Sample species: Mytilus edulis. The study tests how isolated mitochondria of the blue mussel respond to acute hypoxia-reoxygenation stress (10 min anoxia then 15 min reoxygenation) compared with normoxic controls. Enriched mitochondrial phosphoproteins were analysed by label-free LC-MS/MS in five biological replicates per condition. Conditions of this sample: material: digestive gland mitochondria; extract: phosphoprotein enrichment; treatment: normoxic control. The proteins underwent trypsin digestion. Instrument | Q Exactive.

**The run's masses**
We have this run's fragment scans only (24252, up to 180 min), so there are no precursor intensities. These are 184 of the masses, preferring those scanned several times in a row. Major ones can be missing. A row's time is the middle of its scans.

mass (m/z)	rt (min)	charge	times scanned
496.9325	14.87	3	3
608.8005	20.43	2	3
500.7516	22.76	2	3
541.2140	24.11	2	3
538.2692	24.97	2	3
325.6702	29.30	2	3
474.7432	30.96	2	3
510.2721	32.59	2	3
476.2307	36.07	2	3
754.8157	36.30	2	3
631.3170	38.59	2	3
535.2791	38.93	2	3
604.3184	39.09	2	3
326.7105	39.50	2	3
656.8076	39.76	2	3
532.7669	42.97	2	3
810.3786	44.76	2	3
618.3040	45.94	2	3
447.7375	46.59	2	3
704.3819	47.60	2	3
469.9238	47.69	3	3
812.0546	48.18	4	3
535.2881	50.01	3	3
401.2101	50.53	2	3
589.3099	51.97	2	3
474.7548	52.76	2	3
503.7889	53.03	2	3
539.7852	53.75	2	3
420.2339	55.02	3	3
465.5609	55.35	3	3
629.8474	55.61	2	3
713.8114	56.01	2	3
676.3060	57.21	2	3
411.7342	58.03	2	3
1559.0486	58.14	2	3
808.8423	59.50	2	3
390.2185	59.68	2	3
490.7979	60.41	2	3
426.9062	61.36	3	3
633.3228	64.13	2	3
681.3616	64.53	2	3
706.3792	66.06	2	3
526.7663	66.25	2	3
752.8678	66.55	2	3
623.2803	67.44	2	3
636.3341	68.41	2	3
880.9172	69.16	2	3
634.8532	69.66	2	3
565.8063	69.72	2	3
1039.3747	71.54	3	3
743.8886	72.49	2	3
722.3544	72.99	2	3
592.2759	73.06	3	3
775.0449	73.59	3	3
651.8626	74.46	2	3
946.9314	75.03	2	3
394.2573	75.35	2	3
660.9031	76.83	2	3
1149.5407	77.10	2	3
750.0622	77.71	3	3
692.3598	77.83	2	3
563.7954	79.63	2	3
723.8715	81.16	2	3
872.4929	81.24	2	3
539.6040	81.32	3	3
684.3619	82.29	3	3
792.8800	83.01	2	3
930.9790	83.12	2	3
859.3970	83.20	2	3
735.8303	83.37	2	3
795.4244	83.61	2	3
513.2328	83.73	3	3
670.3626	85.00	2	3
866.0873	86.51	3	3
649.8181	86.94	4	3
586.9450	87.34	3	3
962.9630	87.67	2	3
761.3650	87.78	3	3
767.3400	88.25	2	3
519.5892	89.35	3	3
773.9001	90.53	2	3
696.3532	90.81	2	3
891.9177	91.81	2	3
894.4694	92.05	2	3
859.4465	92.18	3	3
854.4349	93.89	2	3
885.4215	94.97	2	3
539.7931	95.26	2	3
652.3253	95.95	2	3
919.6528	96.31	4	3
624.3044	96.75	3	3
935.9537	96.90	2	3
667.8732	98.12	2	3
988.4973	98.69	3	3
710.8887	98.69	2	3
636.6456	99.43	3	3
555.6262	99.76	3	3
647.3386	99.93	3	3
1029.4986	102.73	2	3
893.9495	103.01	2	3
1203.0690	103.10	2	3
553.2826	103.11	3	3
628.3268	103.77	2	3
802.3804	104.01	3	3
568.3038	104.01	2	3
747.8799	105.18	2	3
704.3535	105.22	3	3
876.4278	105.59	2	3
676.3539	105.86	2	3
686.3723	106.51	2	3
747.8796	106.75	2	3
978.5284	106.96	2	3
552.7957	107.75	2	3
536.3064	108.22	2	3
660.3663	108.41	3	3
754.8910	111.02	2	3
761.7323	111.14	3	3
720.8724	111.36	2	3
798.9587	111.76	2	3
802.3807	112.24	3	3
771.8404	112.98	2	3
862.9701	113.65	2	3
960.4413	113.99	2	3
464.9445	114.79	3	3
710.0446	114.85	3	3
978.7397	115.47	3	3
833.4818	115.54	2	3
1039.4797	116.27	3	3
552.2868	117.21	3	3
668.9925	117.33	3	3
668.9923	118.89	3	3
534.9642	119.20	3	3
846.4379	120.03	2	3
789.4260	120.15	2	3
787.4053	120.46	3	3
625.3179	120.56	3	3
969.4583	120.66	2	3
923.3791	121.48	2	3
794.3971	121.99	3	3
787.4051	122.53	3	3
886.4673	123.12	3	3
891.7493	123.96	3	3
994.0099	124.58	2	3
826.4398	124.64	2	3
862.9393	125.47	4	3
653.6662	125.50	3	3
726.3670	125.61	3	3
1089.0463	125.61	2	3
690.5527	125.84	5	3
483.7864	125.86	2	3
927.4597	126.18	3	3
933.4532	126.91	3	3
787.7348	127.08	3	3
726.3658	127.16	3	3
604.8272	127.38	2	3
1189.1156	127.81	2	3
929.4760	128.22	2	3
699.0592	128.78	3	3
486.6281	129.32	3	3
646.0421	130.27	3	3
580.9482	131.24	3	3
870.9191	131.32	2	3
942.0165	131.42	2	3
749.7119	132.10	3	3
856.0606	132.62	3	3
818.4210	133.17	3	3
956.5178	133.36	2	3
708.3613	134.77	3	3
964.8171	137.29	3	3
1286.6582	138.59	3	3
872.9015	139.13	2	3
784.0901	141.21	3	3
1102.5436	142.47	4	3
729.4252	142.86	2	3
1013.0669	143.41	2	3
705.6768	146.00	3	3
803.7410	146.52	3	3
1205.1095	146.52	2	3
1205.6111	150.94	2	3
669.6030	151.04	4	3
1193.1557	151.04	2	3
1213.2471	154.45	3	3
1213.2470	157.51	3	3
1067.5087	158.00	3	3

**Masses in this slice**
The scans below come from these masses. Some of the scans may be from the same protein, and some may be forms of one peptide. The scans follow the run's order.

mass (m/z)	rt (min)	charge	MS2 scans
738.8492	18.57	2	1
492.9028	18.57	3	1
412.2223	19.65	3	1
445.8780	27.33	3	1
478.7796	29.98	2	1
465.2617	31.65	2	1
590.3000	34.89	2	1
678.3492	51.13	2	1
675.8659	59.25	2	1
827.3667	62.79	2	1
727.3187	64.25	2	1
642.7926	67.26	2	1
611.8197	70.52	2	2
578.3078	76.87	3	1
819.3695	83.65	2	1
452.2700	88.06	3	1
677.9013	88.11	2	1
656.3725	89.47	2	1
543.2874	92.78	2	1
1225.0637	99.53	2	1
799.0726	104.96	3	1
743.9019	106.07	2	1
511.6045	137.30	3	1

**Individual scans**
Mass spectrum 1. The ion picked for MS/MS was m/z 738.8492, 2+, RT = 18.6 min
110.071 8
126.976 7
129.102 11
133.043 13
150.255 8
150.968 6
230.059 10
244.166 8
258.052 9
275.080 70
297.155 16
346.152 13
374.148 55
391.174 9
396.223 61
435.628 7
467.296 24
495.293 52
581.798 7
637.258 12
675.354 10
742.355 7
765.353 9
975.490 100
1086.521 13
Identified fragments:
y5	637.258
y6 +K	765.353
y8 +PI	975.490
b2 +C(cam)N	275.080
b3 +V	374.148
y1-H2O	129.102
y9-NH3	1086.521
b2-NH3	258.052
a1	133.043
a3	346.152
internal-QPIK	467.296
internal-PIKDQC(cam)	742.355
Rank 1: C(cam)NVQPIKDQC(cam)SK
Posterior probability: 90%

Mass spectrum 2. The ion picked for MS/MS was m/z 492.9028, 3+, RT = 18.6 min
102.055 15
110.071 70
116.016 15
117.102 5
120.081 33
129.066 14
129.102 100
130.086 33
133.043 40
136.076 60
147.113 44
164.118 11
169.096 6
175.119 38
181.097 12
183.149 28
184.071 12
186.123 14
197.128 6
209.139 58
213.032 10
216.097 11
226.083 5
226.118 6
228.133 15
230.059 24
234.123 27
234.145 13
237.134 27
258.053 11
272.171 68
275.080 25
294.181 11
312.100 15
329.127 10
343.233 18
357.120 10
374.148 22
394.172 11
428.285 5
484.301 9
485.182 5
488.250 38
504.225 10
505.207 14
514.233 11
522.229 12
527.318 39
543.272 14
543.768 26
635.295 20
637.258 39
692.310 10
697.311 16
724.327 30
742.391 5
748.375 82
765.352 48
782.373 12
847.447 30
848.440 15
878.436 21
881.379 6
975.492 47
The same neutral mass as scan 1, in a different charge state and at about the same time. Shared peaks include scan 1's b2, b3, y5, y6 and y8.
Identified fragments:
y1 +K	147.113
y2 +S	234.145
y3 +C(cam)	394.172
y4 +Q	522.229
y5 +D	637.258
y6 +K	765.352
y7 +I	878.436
y8 +P	975.492
y8^2	488.250
b2 +C(cam)N	275.080
b3 +V	374.148
y1-H2O	129.102
y1-NH3	130.086
y4-H2O	504.225
y4-NH3	505.207
y9-H2O^2	543.272
y9-NH3^2	543.768
b2-NH3	258.053
b3-NH3	357.120
b4-NH3	485.182
a1	133.043
Rank 1: C(cam)NVQPIKDQC(cam)SK
Posterior probability: 99%

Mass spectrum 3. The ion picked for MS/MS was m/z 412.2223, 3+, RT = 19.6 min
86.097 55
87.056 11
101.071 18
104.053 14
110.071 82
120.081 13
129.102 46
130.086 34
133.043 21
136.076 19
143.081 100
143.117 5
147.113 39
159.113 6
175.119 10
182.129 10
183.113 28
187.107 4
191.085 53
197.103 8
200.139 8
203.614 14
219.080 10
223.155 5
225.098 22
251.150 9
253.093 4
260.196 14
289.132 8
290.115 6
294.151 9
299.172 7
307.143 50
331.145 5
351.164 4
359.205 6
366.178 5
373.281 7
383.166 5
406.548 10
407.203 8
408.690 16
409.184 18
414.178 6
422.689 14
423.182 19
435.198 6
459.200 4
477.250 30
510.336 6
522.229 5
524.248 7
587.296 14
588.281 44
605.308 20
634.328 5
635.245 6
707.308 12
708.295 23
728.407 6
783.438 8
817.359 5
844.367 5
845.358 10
Identified fragments:
y1 +K	147.113
y2 +L	260.196
y3 +L	373.281
y4 +H	510.336
y7 +SAD	783.438
y1-H2O	129.102
y1-NH3	130.086
b4-NH3	435.198
b5-NH3	522.229
b7-H2O	707.308
b7-NH3	708.295
b8-H2O	844.367
b8-NH3	845.358
b8-H2O^2	422.689
b8-NH3^2	423.182
a1	101.071
a2	200.139
precursor-NH3^3	406.548
internal-DHL	366.178
internal-SHSA	383.166
imm. L/I	86.097
imm. H	110.071
Rank 1: QVSHSADHLLK
Posterior probability: 99%

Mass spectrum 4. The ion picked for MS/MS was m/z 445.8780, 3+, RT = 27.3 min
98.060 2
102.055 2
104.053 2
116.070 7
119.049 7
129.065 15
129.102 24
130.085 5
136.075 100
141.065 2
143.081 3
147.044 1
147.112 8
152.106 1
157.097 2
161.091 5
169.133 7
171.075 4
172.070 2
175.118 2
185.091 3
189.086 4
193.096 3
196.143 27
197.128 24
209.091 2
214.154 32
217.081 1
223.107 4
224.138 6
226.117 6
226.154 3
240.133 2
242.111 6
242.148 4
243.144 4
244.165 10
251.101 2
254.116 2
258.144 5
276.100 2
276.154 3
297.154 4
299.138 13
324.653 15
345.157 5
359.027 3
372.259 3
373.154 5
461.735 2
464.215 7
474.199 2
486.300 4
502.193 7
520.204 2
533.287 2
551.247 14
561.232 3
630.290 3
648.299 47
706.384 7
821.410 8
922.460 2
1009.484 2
Identified fragments:
y1 +K	147.112
y2 +P	244.165
y3 +K	372.259
y4 +N	486.300
y6 +GY	706.384
y7 +D	821.410
y8 +T	922.460
y8^2	461.735
y9 +S	1009.484
y1-H2O	129.102
y1-NH3	130.085
y2-H2O	226.154
a2	299.138
imm. Y	136.075
Rank 1: YYSTDGYNKPK
Posterior probability: 99%

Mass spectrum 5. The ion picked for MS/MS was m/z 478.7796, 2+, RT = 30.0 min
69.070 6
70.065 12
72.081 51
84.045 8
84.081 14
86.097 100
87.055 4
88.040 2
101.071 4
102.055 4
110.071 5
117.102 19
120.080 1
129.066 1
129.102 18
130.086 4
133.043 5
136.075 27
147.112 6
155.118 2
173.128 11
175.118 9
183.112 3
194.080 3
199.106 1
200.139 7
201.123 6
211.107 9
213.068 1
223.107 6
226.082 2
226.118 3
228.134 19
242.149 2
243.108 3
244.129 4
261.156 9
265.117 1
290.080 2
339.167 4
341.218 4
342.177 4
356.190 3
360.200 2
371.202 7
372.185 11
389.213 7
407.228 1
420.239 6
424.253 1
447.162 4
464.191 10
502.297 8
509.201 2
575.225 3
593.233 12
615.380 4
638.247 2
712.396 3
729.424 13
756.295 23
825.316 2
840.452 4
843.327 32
Identified fragments:
y1 +K	147.112
y2 +N	261.156
y3 +Q	389.213
y4 +I	502.297
y5 +L	615.380
y6 +N	729.424
b2 +VQ	228.134
b3 +N	342.177
y1-H2O	129.102
y1-NH3	130.086
y2-NH3	244.129
y3-H2O	371.202
y3-NH3	372.185
y6-NH3	712.396
y7-NH3	840.452
b2-NH3	211.107
a2	200.139
internal-IQ	242.149
internal-QN	243.108
internal-NLI	341.218
internal-QNL	356.190
imm. V	72.081
imm. Q-NH3	84.045
imm. K-NH3	84.081
imm. L/I	86.097
imm. N	87.055
imm. Q	101.071
Rank 1: VQNLIQNK
Posterior probability: 99%

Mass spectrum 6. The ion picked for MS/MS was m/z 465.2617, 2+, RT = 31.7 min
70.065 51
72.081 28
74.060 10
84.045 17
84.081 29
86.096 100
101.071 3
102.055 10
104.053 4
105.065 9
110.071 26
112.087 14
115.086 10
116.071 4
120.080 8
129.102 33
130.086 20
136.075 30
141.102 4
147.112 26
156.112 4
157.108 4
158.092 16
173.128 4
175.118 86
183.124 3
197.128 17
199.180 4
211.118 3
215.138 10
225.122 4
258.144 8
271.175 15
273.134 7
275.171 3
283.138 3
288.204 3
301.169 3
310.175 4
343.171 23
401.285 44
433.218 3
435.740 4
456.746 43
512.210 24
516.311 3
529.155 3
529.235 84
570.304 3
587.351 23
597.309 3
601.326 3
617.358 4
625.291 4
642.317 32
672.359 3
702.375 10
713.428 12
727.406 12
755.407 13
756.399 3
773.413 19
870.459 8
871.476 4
Identified fragments:
y1 +R	175.118
y2 +L	288.204
y3 +I	401.285
y4 +N(deam)	516.311
y5 +A	587.351
y6 +D	702.375
y7 +A	773.413
b3 +RAD	343.171
b5 +AN(deam)	529.235
b6 +I	642.317
b7 +L	755.407
y1-H2O	157.108
y1-NH3	158.092
y2-NH3	271.175
b2-NH3	211.118
b5-NH3	512.210
b6-NH3	625.291
a7	727.406
precursor-NH3^2	456.746
imm. L/I	86.096
imm. R-NH3	112.087
Rank 1: RADAN(deam)ILR
Posterior probability: 99%

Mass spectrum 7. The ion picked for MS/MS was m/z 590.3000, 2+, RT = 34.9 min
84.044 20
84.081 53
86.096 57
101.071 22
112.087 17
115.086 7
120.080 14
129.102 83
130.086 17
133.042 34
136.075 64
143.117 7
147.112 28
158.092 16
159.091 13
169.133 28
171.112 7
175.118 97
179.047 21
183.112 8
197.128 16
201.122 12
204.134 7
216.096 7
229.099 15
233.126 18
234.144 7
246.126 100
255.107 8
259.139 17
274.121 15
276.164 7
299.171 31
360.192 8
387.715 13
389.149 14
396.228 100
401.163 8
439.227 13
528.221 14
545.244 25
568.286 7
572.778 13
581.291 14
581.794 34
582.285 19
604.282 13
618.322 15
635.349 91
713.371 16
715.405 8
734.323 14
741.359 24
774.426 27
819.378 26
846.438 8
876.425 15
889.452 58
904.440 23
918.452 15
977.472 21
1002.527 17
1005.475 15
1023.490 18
Identified fragments:
y1 +R	175.118
y2 +T	276.164
y3 +Y	439.227
y5 +PV	635.349
y6^2 +R	396.228
b2 +C(cam)L	274.121
b3 +D	389.149
b4 +R	545.244
b6 +PV	741.359
b7 +Y	904.440
b8 +T	1005.475
y1-NH3	158.092
y2-NH3	259.139
y5-NH3	618.322
y6-NH3	774.426
y6-NH3^2	387.715
y7-NH3	889.452
y8-NH3	1002.527
b4-NH3	528.221
a1	133.042
a2	246.126
a6	713.371
precursor-H2O^2	581.291
precursor-NH3^2	581.794
internal-PV-CO	169.133
internal-PV	197.128
internal-PVY	360.192
imm. L/I	86.096
imm. R-NH3	112.087
imm. Y	136.075
Rank 1: C(cam)LDRPVYTR
Posterior probability: 99%

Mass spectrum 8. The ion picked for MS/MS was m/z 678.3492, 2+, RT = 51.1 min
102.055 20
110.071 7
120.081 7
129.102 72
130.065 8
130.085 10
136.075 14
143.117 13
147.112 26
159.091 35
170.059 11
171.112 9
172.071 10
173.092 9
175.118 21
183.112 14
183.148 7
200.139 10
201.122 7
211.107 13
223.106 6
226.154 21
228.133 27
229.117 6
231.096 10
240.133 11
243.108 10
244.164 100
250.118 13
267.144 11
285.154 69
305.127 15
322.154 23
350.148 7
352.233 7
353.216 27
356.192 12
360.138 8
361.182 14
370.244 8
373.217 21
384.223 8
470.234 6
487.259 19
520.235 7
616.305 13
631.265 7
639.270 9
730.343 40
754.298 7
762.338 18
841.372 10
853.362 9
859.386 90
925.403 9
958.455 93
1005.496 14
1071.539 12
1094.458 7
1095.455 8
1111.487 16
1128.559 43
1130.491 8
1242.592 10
Identified fragments:
y1 +R	175.118
y3 +PT	373.217
y4 +N	487.259
y5 +E	616.305
y6 +N	730.343
y7 +E	859.386
y8 +V	958.455
y9 +L	1071.539
y10 +G	1128.559
y11 +N	1242.592
b2 +LN	228.133
b3 +G	285.154
y3-NH3	356.192
y4-NH3	470.234
y7-H2O	841.372
b2-NH3	211.107
b3-H2O	267.144
a2	200.139
internal-GL-CO	143.117
internal-GL	171.112
internal-NG	172.071
internal-VE-CO	201.122
internal-VE	229.117
internal-NGLV	384.223
imm. E	102.055
Rank 1: LNGLVENENPTR
Posterior probability: 99%

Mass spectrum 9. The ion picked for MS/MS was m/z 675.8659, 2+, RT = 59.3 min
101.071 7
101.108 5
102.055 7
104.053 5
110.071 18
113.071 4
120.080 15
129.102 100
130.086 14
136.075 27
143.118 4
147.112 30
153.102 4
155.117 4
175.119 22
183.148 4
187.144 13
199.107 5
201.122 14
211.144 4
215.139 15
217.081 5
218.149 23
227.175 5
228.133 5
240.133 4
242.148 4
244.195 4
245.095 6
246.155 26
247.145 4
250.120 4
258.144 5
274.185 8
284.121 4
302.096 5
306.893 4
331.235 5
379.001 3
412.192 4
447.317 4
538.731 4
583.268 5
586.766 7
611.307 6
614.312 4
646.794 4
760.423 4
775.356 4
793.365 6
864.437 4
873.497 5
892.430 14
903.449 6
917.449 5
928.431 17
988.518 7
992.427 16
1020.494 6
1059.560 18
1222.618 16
Identified fragments:
y1 +K	147.112
y2 +A	218.149
y3 +I	331.235
y7	760.423
y8 +I	873.497
y9 +D	988.518
y10 +A	1059.560
y11 +Y	1222.618
b7	793.365
b8 +V	892.430
b9 +Q	1020.494
y1-H2O	129.102
y1-NH3	130.086
y2-NH3	201.122
b7-H2O	775.356
a1	101.108
a8	864.437
imm. Q	101.071
imm. Y	136.075
Rank 1: KYADIDSVQIAK
Posterior probability: 99%

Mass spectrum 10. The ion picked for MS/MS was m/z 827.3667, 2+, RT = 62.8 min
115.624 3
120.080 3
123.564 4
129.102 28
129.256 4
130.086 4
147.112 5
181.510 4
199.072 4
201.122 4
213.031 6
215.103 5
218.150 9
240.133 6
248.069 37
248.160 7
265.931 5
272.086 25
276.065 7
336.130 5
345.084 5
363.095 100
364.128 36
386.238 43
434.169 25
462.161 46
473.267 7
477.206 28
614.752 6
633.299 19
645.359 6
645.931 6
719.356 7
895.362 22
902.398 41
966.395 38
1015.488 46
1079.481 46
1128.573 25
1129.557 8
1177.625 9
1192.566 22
Identified fragments:
y1 +K	147.112
y2 +A	218.150
y4 +PA	386.238
y5 +S	473.267
y6 +C(cam)	633.299
y8 +M(ox)D	895.362
y9 +A	966.395
y10 +L	1079.481
y11 +I	1192.566
b2 +SC(cam)	248.069
b3 +D	363.095
b4 +V	462.161
y1-H2O	129.102
y1-NH3	130.086
y2-NH3	201.122
y9-CH4SO	902.398
y10-CH4SO	1015.488
y11-CH4SO	1128.573
b3-H2O	345.084
a4	434.169
internal-DV	215.103
internal-PAA	240.133
internal-C(cam)D	276.065
Rank 1: SC(cam)DVILAM(ox)DC(cam)SPAAK
Posterior probability: 99%

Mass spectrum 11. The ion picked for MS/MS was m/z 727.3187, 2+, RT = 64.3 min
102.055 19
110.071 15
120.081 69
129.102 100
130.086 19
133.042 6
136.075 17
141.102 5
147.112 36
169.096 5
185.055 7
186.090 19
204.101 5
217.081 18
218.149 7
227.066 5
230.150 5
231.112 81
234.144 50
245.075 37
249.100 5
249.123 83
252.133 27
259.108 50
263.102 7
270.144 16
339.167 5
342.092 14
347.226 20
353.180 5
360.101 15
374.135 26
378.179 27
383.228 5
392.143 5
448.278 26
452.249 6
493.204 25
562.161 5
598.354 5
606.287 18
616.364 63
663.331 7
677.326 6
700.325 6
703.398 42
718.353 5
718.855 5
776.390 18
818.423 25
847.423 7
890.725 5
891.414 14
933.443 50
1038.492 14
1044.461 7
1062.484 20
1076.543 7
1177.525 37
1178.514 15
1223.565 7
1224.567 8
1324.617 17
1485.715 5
Identified fragments:
y1 +K	147.112
y2 +S	234.144
y3 +I	347.226
y4 +T	448.278
y6 +PA	616.364
y7 +S	703.398
y8 +D	818.423
y9 +D	933.443
y10 +E	1062.484
y11 +D	1177.525
b3 +EFD	392.143
y1-H2O	129.102
y1-NH3	130.086
y6-H2O	598.354
b2-H2O	259.108
b3-H2O	374.135
a1	102.055
a2	249.123
internal-PA-CO	141.102
internal-PA	169.096
internal-DE-CO	217.081
internal-DE-H2O	227.066
internal-DE	245.075
internal-PAT-H2O	252.133
internal-FD	263.102
internal-PAT	270.144
internal-DED-H2O	342.092
internal-DED	360.101
internal-PATI	383.228
imm. F	120.081
Rank 1: EFDEDDSPATISK
Posterior probability: 99%

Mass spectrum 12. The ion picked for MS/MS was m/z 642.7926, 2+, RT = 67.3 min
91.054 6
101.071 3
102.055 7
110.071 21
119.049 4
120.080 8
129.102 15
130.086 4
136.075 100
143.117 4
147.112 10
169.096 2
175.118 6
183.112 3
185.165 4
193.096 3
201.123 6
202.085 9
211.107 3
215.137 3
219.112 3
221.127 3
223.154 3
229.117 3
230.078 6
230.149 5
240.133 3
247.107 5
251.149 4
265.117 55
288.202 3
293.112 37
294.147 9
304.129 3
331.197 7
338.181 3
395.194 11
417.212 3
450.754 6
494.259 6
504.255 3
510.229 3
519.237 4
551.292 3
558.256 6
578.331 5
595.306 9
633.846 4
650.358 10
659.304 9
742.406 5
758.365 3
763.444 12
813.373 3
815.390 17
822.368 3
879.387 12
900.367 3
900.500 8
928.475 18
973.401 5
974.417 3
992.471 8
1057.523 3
Identified fragments:
y1 +K	147.112
y2 +M(ox)	294.147
y3 +T	395.194
y4 +Y	558.256
y5 +T	659.304
y6 +Y	822.368
y7 +G	879.387
y8 +L	992.471
b2 +YE	293.112
y1-H2O	129.102
y1-NH3	130.086
y2-CH4SO	230.149
y3-CH4SO	331.197
y4-CH4SO	494.259
y5-CH4SO	595.306
y6-CH4SO	758.365
y7-CH4SO	815.390
y8-CH4SO	928.475
a2	265.117
imm. E	102.055
imm. Y	136.075
Rank 1: YELGYTYTM(ox)K
Posterior probability: 99%

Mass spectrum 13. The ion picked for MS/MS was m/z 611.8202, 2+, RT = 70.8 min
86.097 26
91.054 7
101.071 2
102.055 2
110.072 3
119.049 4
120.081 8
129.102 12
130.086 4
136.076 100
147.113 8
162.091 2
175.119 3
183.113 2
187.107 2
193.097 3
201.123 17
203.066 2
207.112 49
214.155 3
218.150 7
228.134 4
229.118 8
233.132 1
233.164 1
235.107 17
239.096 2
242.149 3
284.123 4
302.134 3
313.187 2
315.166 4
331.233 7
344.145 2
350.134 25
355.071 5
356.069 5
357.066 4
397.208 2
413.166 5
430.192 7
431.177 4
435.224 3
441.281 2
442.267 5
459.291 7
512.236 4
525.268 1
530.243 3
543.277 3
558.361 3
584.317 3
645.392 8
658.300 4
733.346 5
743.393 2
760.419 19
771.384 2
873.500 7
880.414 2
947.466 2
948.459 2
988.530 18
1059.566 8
Against scan 9, the neutral mass is about 128.09 Da lighter. Shared peaks include scan 9's y1, y2, y3, y7, y8, y9 and y10.
Identified fragments:
y1 +K	147.113
y2 +A	218.150
y3 +I	331.233
y4 +Q	459.291
y5 +V	558.361
y6 +S	645.392
y7 +D	760.419
y8 +I	873.500
y9 +D	988.530
y10 +A	1059.566
b2 +YA	235.107
b3 +D	350.134
y1-H2O	129.102
y1-NH3	130.086
y2-NH3	201.123
y4-H2O	441.281
y4-NH3	442.267
y7-NH3	743.393
a2	207.112
internal-SV	187.107
internal-DS	203.066
internal-QI-CO	214.155
internal-VQ	228.134
internal-DI	229.118
internal-QI	242.149
internal-DSV-H2O	284.123
internal-DSV	302.134
internal-QIA	313.187
internal-SVQ	315.166
internal-DID	344.145
internal-DSVQ	430.192
internal-DIDS	431.177
imm. L/I	86.097
imm. Q	101.071
imm. Y	136.076
Rank 1: YADIDSVQIAK
Posterior probability: 99%

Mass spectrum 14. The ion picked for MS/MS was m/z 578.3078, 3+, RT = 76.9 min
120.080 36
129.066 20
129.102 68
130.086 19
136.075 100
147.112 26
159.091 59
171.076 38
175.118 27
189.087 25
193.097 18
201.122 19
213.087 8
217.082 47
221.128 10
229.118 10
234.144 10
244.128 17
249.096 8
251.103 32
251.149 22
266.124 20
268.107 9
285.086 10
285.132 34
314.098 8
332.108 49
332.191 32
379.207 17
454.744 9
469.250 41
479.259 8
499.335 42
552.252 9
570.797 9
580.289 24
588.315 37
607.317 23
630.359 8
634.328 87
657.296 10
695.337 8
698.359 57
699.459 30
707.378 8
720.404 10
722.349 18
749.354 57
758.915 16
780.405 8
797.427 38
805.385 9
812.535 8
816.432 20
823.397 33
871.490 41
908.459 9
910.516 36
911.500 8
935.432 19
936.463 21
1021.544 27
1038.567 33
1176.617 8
Identified fragments:
y1 +K	147.112
y3 +NA	332.191
y4 +H	469.250
y6 +TQ	698.359
y7 +V	797.427
y8 +I	910.516
y9 +Q	1038.567
y10^2 +H	588.315
y13^2 +DLL	758.915
y14^2 +D	816.432
b2 +TD	217.082
b3 +D	332.108
b6 +LLH	695.337
b7 +Q	823.397
b8 +I	936.463
y1-H2O	129.102
y1-NH3	130.086
y2-NH3	201.122
y5-NH3	580.289
y7-NH3	780.405
y9-NH3	1021.544
b3-H2O	314.098
b7-H2O	805.385
a2	189.087
internal-LHQ	379.207
internal-DLLH	479.259
Rank 1: TDDLLHQIVTQHNAK
Posterior probability: 90%

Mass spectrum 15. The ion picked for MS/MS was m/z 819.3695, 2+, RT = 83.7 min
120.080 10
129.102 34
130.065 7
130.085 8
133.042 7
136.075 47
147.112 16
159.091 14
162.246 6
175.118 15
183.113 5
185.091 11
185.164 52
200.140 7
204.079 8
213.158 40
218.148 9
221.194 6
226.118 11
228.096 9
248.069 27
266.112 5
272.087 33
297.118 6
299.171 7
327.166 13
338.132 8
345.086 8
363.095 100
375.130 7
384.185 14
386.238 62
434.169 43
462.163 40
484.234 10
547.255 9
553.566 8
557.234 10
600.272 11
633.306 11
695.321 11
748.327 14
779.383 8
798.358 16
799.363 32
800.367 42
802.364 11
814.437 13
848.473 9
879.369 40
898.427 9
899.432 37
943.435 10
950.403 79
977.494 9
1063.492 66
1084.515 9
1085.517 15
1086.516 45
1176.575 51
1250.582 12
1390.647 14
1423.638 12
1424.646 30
Compared with scan 10, the neutral mass is about 15.99 Da lighter. Recurring here: scan 10's b2, b3, b4, y1, y2, y4 and y6. Shifted by that mass: that scan's y8 to 879.369, y9 to 950.403, y10 to 1063.492, y11 to 1176.575.
Identified fragments:
y1 +K	147.112
y2 +A	218.148
y4 +PA	386.238
y6 +C(cam)S	633.306
y7 +D	748.327
y8 +M	879.369
y9 +A	950.403
y10 +L	1063.492
y11 +I	1176.575
b2 +SC(cam)	248.069
b3 +D	363.095
b4 +V	462.163
y1-H2O	129.102
y1-NH3	130.085
y2-H2O	200.140
b3-H2O	345.086
b5-H2O	557.234
a4	434.169
internal-SP	185.091
internal-VI-CO	185.164
internal-VI	213.158
internal-SPAA	327.166
internal-C(cam)DV	375.130
imm. C(cam)	133.042
Rank 1: SC(cam)DVILAMDC(cam)SPAAK
Posterior probability: 99%

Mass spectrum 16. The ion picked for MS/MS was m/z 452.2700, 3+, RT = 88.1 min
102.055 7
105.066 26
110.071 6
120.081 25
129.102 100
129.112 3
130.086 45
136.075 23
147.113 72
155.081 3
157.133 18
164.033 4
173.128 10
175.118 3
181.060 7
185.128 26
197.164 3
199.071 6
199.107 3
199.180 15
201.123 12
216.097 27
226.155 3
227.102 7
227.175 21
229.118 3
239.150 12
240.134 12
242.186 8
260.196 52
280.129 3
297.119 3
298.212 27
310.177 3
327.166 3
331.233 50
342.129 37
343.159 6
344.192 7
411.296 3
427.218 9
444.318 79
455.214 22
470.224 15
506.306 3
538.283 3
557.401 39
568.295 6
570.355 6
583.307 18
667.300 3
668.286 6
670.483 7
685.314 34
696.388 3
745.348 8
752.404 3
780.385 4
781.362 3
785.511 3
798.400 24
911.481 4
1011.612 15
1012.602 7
Identified fragments:
y1 +K	147.113
y2 +L	260.196
y3 +A	331.233
y4 +L	444.318
y5 +I	557.401
y6 +L	670.483
y7 +D	785.511
y9 +PE	1011.612
y9^2	506.306
y10^2 +K	570.355
b2 +SQ	216.097
b3 +K	344.192
b6 +PED	685.314
b6^2	343.159
b7 +L	798.400
b8 +I	911.481
y1-H2O	129.102
y1-NH3	130.086
y2-H2O	242.186
b2-NH3	199.071
b3-NH3	327.166
b6-H2O	667.300
b6-NH3	668.286
b7-H2O	780.385
internal-LA-CO	157.133
internal-LA	185.128
internal-PE-CO	199.107
internal-LI-CO	199.180
internal-DL-CO	201.123
internal-KP	226.155
internal-PE	227.102
internal-LI	227.175
internal-DL	229.118
internal-ILA	298.212
internal-PED	342.129
internal-LILA	411.296
internal-PEDL	455.214
internal-KPED	470.224
internal-PEDLI	568.295
imm. E	102.055
Rank 1: SQKPEDLILALK
Posterior probability: 99%

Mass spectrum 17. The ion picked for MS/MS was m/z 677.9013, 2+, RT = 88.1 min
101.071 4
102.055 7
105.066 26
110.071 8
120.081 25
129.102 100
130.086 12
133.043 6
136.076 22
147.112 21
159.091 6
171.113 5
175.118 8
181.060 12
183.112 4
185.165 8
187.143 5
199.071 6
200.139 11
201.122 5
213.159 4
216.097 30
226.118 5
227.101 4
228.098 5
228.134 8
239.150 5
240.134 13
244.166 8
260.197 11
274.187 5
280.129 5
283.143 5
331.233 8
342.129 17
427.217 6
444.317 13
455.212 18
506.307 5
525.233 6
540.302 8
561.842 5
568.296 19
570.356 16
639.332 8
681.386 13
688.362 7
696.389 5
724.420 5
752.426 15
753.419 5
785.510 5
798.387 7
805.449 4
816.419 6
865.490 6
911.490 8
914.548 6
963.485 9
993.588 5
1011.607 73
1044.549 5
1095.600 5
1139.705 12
The same neutral mass as scan 16, in a different charge state and at about the same time. Recurring here: scan 16's y1, y2, y3, y4, y7, y9, y9^2 and y10^2.
Identified fragments:
y1 +K	147.112
y2 +L	260.197
y3 +A	331.233
y4 +L	444.317
y7 +DLI	785.510
y8 +E	914.548
y9 +P	1011.607
y9^2	506.307
y10 +K	1139.705
y10^2	570.356
b2 +SQ	216.097
b10	1095.600
y1-H2O	129.102
y1-NH3	130.086
y9-H2O	993.588
y10-NH3^2	561.842
b2-NH3	199.071
internal-PED	342.129
internal-PEDL	455.212
internal-PEDLI	568.296
imm. Q	101.071
imm. E	102.055
Rank 1: SQKPEDLILALK
Posterior probability: 99%

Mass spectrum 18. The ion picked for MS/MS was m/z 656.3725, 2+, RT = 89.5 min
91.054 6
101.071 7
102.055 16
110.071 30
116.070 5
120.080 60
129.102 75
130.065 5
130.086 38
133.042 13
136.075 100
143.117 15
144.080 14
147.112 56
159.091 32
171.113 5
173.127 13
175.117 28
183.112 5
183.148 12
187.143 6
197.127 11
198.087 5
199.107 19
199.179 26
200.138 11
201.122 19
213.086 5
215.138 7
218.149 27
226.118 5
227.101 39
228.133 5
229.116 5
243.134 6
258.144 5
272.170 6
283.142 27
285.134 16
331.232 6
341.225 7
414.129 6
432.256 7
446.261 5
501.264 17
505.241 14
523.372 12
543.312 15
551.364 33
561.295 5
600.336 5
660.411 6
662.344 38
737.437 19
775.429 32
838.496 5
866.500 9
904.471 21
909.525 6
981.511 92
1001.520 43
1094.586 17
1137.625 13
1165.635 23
Identified fragments:
y1 +K	147.112
y2 +A	218.149
y3 +L	331.232
y4 +D	446.261
b3 +RLA	341.225
b5 +PI	551.364
b6 +W	737.437
b7 +E	866.500
b8 +D	981.511
b9 +L	1094.586
b10 +A	1165.635
y1-H2O	129.102
y1-NH3	130.086
y2-H2O	200.138
y2-NH3	201.122
y10-H2O	1137.625
a5	523.372
a7	838.496
imm. E	102.055
imm. W	159.091
Rank 1: RLAPIWEDLAK
Posterior probability: 99%

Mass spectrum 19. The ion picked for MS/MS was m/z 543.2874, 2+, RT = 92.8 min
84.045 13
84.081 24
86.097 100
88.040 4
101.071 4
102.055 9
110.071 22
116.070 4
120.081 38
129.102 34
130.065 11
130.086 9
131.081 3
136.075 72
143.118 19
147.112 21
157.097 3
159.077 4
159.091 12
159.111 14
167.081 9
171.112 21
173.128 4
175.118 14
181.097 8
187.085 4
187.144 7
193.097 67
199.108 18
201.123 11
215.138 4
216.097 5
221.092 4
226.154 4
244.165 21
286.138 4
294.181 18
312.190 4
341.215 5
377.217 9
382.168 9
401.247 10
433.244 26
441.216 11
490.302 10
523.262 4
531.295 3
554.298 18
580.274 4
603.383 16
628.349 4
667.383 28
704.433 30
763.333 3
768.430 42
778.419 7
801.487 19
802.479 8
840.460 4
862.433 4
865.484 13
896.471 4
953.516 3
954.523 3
Identified fragments:
y1 +K	147.112
y2 +F	294.181
y3 +M(ox)	441.216
y4 +L	554.298
y5 +L	667.383
y6 +T	768.430
y7 +P	865.484
y7^2	433.244
b2 +GY	221.092
y1-H2O	129.102
y1-NH3	130.086
y3-CH4SO	377.217
y4-CH4SO	490.302
y5-CH4SO	603.383
y6-CH4SO	704.433
y7-CH4SO	801.487
y7-CH4SO^2	401.247
a2	193.097
internal-PT-CO	171.112
internal-PT-H2O	181.097
internal-TL-CO	187.144
internal-PT	199.108
internal-TL	215.138
internal-PTL	312.190
imm. K-NH3	84.081
imm. L/I	86.097
imm. F	120.081
imm. Y	136.075
Rank 1: GYPTLLM(ox)FK
Posterior probability: 99%

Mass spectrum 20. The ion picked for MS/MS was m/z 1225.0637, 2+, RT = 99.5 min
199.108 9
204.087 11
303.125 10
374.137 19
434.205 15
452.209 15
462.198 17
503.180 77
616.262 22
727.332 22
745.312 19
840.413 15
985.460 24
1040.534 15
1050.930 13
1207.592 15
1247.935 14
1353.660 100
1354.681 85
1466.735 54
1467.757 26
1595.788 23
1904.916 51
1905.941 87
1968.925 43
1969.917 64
Identified fragments:
y6	727.332
y7 +L	840.413
y9 +SL	1040.534
y12 +EPS	1353.660
y13 +I	1466.735
y14 +E	1595.788
y17 +PEM(ox)	1968.925
y11-NH3	1207.592
y17-CH4SO	1904.916
b5-H2O	462.198
internal-PEM(ox)	374.137
internal-PEM(ox)E	503.180
internal-PEM(ox)EI	616.262
y17 13C	1969.917
Rank 1: GTGTYPEM(ox)EIEPSSLLSSSYQR selected as M+1
Posterior probability: 90%

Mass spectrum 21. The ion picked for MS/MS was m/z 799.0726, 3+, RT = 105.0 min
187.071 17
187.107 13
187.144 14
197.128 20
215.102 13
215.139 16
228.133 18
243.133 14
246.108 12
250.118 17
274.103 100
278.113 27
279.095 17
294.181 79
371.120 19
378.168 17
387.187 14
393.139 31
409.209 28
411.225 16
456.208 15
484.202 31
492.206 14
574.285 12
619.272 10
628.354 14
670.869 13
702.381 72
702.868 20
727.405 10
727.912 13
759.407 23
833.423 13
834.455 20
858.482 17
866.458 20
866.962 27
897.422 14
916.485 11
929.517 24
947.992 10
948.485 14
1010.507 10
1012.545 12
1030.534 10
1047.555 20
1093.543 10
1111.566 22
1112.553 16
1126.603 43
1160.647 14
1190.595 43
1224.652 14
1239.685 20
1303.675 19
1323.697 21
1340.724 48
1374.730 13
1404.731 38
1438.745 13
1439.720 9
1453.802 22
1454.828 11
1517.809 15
Identified fragments:
y2 +FK	294.181
y3 +D	409.209
y6 +PPV	702.381
y7 +R	858.482
y8 +A	929.517
y10 +NM(ox)	1190.595
y11 +I	1303.675
y12 +T	1404.731
y12^2	702.868
y13 +I	1517.809
y13^2	759.407
y15^2 +DV	866.458
y16^2 +Y	947.992
b3 +SGE	274.103
b4 +L	387.187
y10-CH4SO	1126.603
y11-CH4SO	1239.685
y12-CH4SO	1340.724
y12-CH4SO^2	670.869
y15-CH4SO^2	834.455
b5-NH3	484.202
a3	246.108
internal-GE	187.071
internal-DV-CO	187.107
internal-IT-CO	187.144
internal-PV	197.128
internal-DV	215.102
internal-IT	215.139
internal-LN	228.133
internal-EL	243.133
internal-NY-CO	250.118
internal-NY	278.113
internal-YD	279.095
internal-YDV	378.168
internal-NYD	393.139
internal-NYDV	492.206
y15^2 13C	866.962
y16^2 13C	948.485
Rank 1: SGELNYDVITINM(ox)ARPPVDFK
Posterior probability: 99%

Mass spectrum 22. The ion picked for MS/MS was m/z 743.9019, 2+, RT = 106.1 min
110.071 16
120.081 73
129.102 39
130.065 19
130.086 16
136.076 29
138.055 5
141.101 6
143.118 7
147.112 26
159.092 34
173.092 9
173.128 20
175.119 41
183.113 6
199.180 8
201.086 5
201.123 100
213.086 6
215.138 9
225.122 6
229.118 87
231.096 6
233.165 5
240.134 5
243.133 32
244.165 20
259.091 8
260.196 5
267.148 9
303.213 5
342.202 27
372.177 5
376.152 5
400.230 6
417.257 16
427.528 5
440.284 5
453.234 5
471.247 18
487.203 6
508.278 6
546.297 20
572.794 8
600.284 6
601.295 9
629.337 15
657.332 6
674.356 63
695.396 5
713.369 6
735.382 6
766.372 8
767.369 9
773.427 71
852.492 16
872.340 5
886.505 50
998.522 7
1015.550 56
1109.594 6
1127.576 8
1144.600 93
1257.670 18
Identified fragments:
y1 +R	175.119
y2 +K	303.213
y3 +N	417.257
y4 +E	546.297
y5 +Q	674.356
y6 +V	773.427
y7 +L	886.505
y8 +E	1015.550
y8^2	508.278
y9 +E	1144.600
y9^2	572.794
y10 +I	1257.670
y10^2	629.337
b2 +DL	229.118
b3 +I	342.202
b4 +E	471.247
b5 +E	600.284
b6 +L	713.369
y3-NH3	400.230
y5-NH3	657.332
y8-NH3	998.522
y9-NH3	1127.576
b4-H2O	453.234
a2	201.123
internal-IE-CO	215.138
internal-IE-H2O	225.122
internal-EE-CO	231.096
internal-IE	243.133
internal-EE	259.091
internal-IEE	372.177
Rank 1: DLIEELVQENKR selected as M+1
Posterior probability: 99%

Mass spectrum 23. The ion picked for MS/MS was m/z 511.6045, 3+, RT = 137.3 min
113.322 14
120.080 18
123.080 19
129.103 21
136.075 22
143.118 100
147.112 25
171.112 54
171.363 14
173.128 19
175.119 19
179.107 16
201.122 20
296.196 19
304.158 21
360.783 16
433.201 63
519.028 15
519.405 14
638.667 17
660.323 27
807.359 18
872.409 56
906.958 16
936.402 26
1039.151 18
Identified fragments:
y1 +R	175.119
y2 +E	304.158
y3 +E	433.201
y5 +NL	660.323
y6 +M(ox)	807.359
y7 +E	936.402
b2 +GI	171.112
y7-CH4SO	872.409
a2	143.118
internal-LS-CO	173.128
internal-LS	201.122
Rank 1: GILSLLEM(ox)NLEER
Posterior probability: 99%

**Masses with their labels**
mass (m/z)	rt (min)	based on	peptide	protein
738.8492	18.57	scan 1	C(cam)NVQPIKDQC(cam)SK	Vitellogenin (A0A8S3QDI8)
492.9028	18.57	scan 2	C(cam)NVQPIKDQC(cam)SK	Vitellogenin (A0A8S3QDI8)
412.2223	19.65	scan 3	QVSHSADHLLK	CLIC2 (A0A8S3T1F6)
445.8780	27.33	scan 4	YYSTDGYNKPK	CLIC2 (A0A8S3T1F6)
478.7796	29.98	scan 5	VQNLIQNK	Vitellogenin (A0A8S3QDI8)
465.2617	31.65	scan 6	RADAN(deam)ILR	Vitellogenin (A0A8S3QDI8)
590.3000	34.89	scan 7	C(cam)LDRPVYTR	Vitellogenin (A0A8S3QDI8)
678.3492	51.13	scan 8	LNGLVENENPTR	Vitellogenin (A0A8S3QDI8)
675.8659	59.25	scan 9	KYADIDSVQIAK	TXNDC5 (A0A8S3VG93)
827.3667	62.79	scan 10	SC(cam)DVILAM(ox)DC(cam)SPAAK	Vitellogenin (A0A8S3QDI8)
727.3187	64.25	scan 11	EFDEDDSPATISK	TXNDC5 (A0A8S3VG93)
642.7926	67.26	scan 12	YELGYTYTM(ox)K	Vitellogenin (A0A8S3QDI8)
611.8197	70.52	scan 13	YADIDSVQIAK	TXNDC5 (A0A8S3VG93)
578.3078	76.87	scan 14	TDDLLHQIVTQHNAK	Vitellogenin (A0A8S3QDI8)
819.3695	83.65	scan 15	SC(cam)DVILAMDC(cam)SPAAK	Vitellogenin (A0A8S3QDI8)
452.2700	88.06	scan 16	SQKPEDLILALK	Vitellogenin (A0A8S3QDI8)
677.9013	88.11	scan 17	SQKPEDLILALK	Vitellogenin (A0A8S3QDI8)
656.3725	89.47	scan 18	RLAPIWEDLAK	TXNDC5 (A0A8S3VG93)
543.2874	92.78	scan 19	GYPTLLM(ox)FK	TXNDC5 (A0A8S3VG93)
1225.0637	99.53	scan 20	GTGTYPEM(ox)EIEPSSLLSSSYQR selected as M+1	Vitellogenin (A0A8S3QDI8)
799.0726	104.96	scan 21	SGELNYDVITINM(ox)ARPPVDFK	CLIC2 (A0A8S3T1F6)
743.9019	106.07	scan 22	DLIEELVQENKR selected as M+1	Vitellogenin (A0A8S3QDI8)
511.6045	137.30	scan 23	GILSLLEM(ox)NLEER	Vitellogenin (A0A8S3QDI8)

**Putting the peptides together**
- Scans 1, 2, 5, 6, 7, 8, 10, 12, 14, 15, 16, 17, 20, 22 and 23: 12 peptides of Vitellogenin (MEDL_8662, A0A8S3QDI8). These scans cover residues 98-109, 162-174, 237-245, 405-412, 587-598, 1089-1098, 1302-1323, 1370-1381, 1556-1570, 1741-1748, 2275-2289 and 2433-2444 of its 2547 residues.
- Scans 3, 4 and 21: 3 peptides of CLIC2 (MEDL_40750, A0A8S3T1F6). These scans cover residues 43-63, 122-132 and 230-240 of its 249 residues.
- Scans 9, 11, 13, 18 and 19: 5 peptides of TXNDC5 (MEDL_68026, A0A8S3VG93). These scans cover residues 74-97, 216-227 and 394-402 of its 436 residues.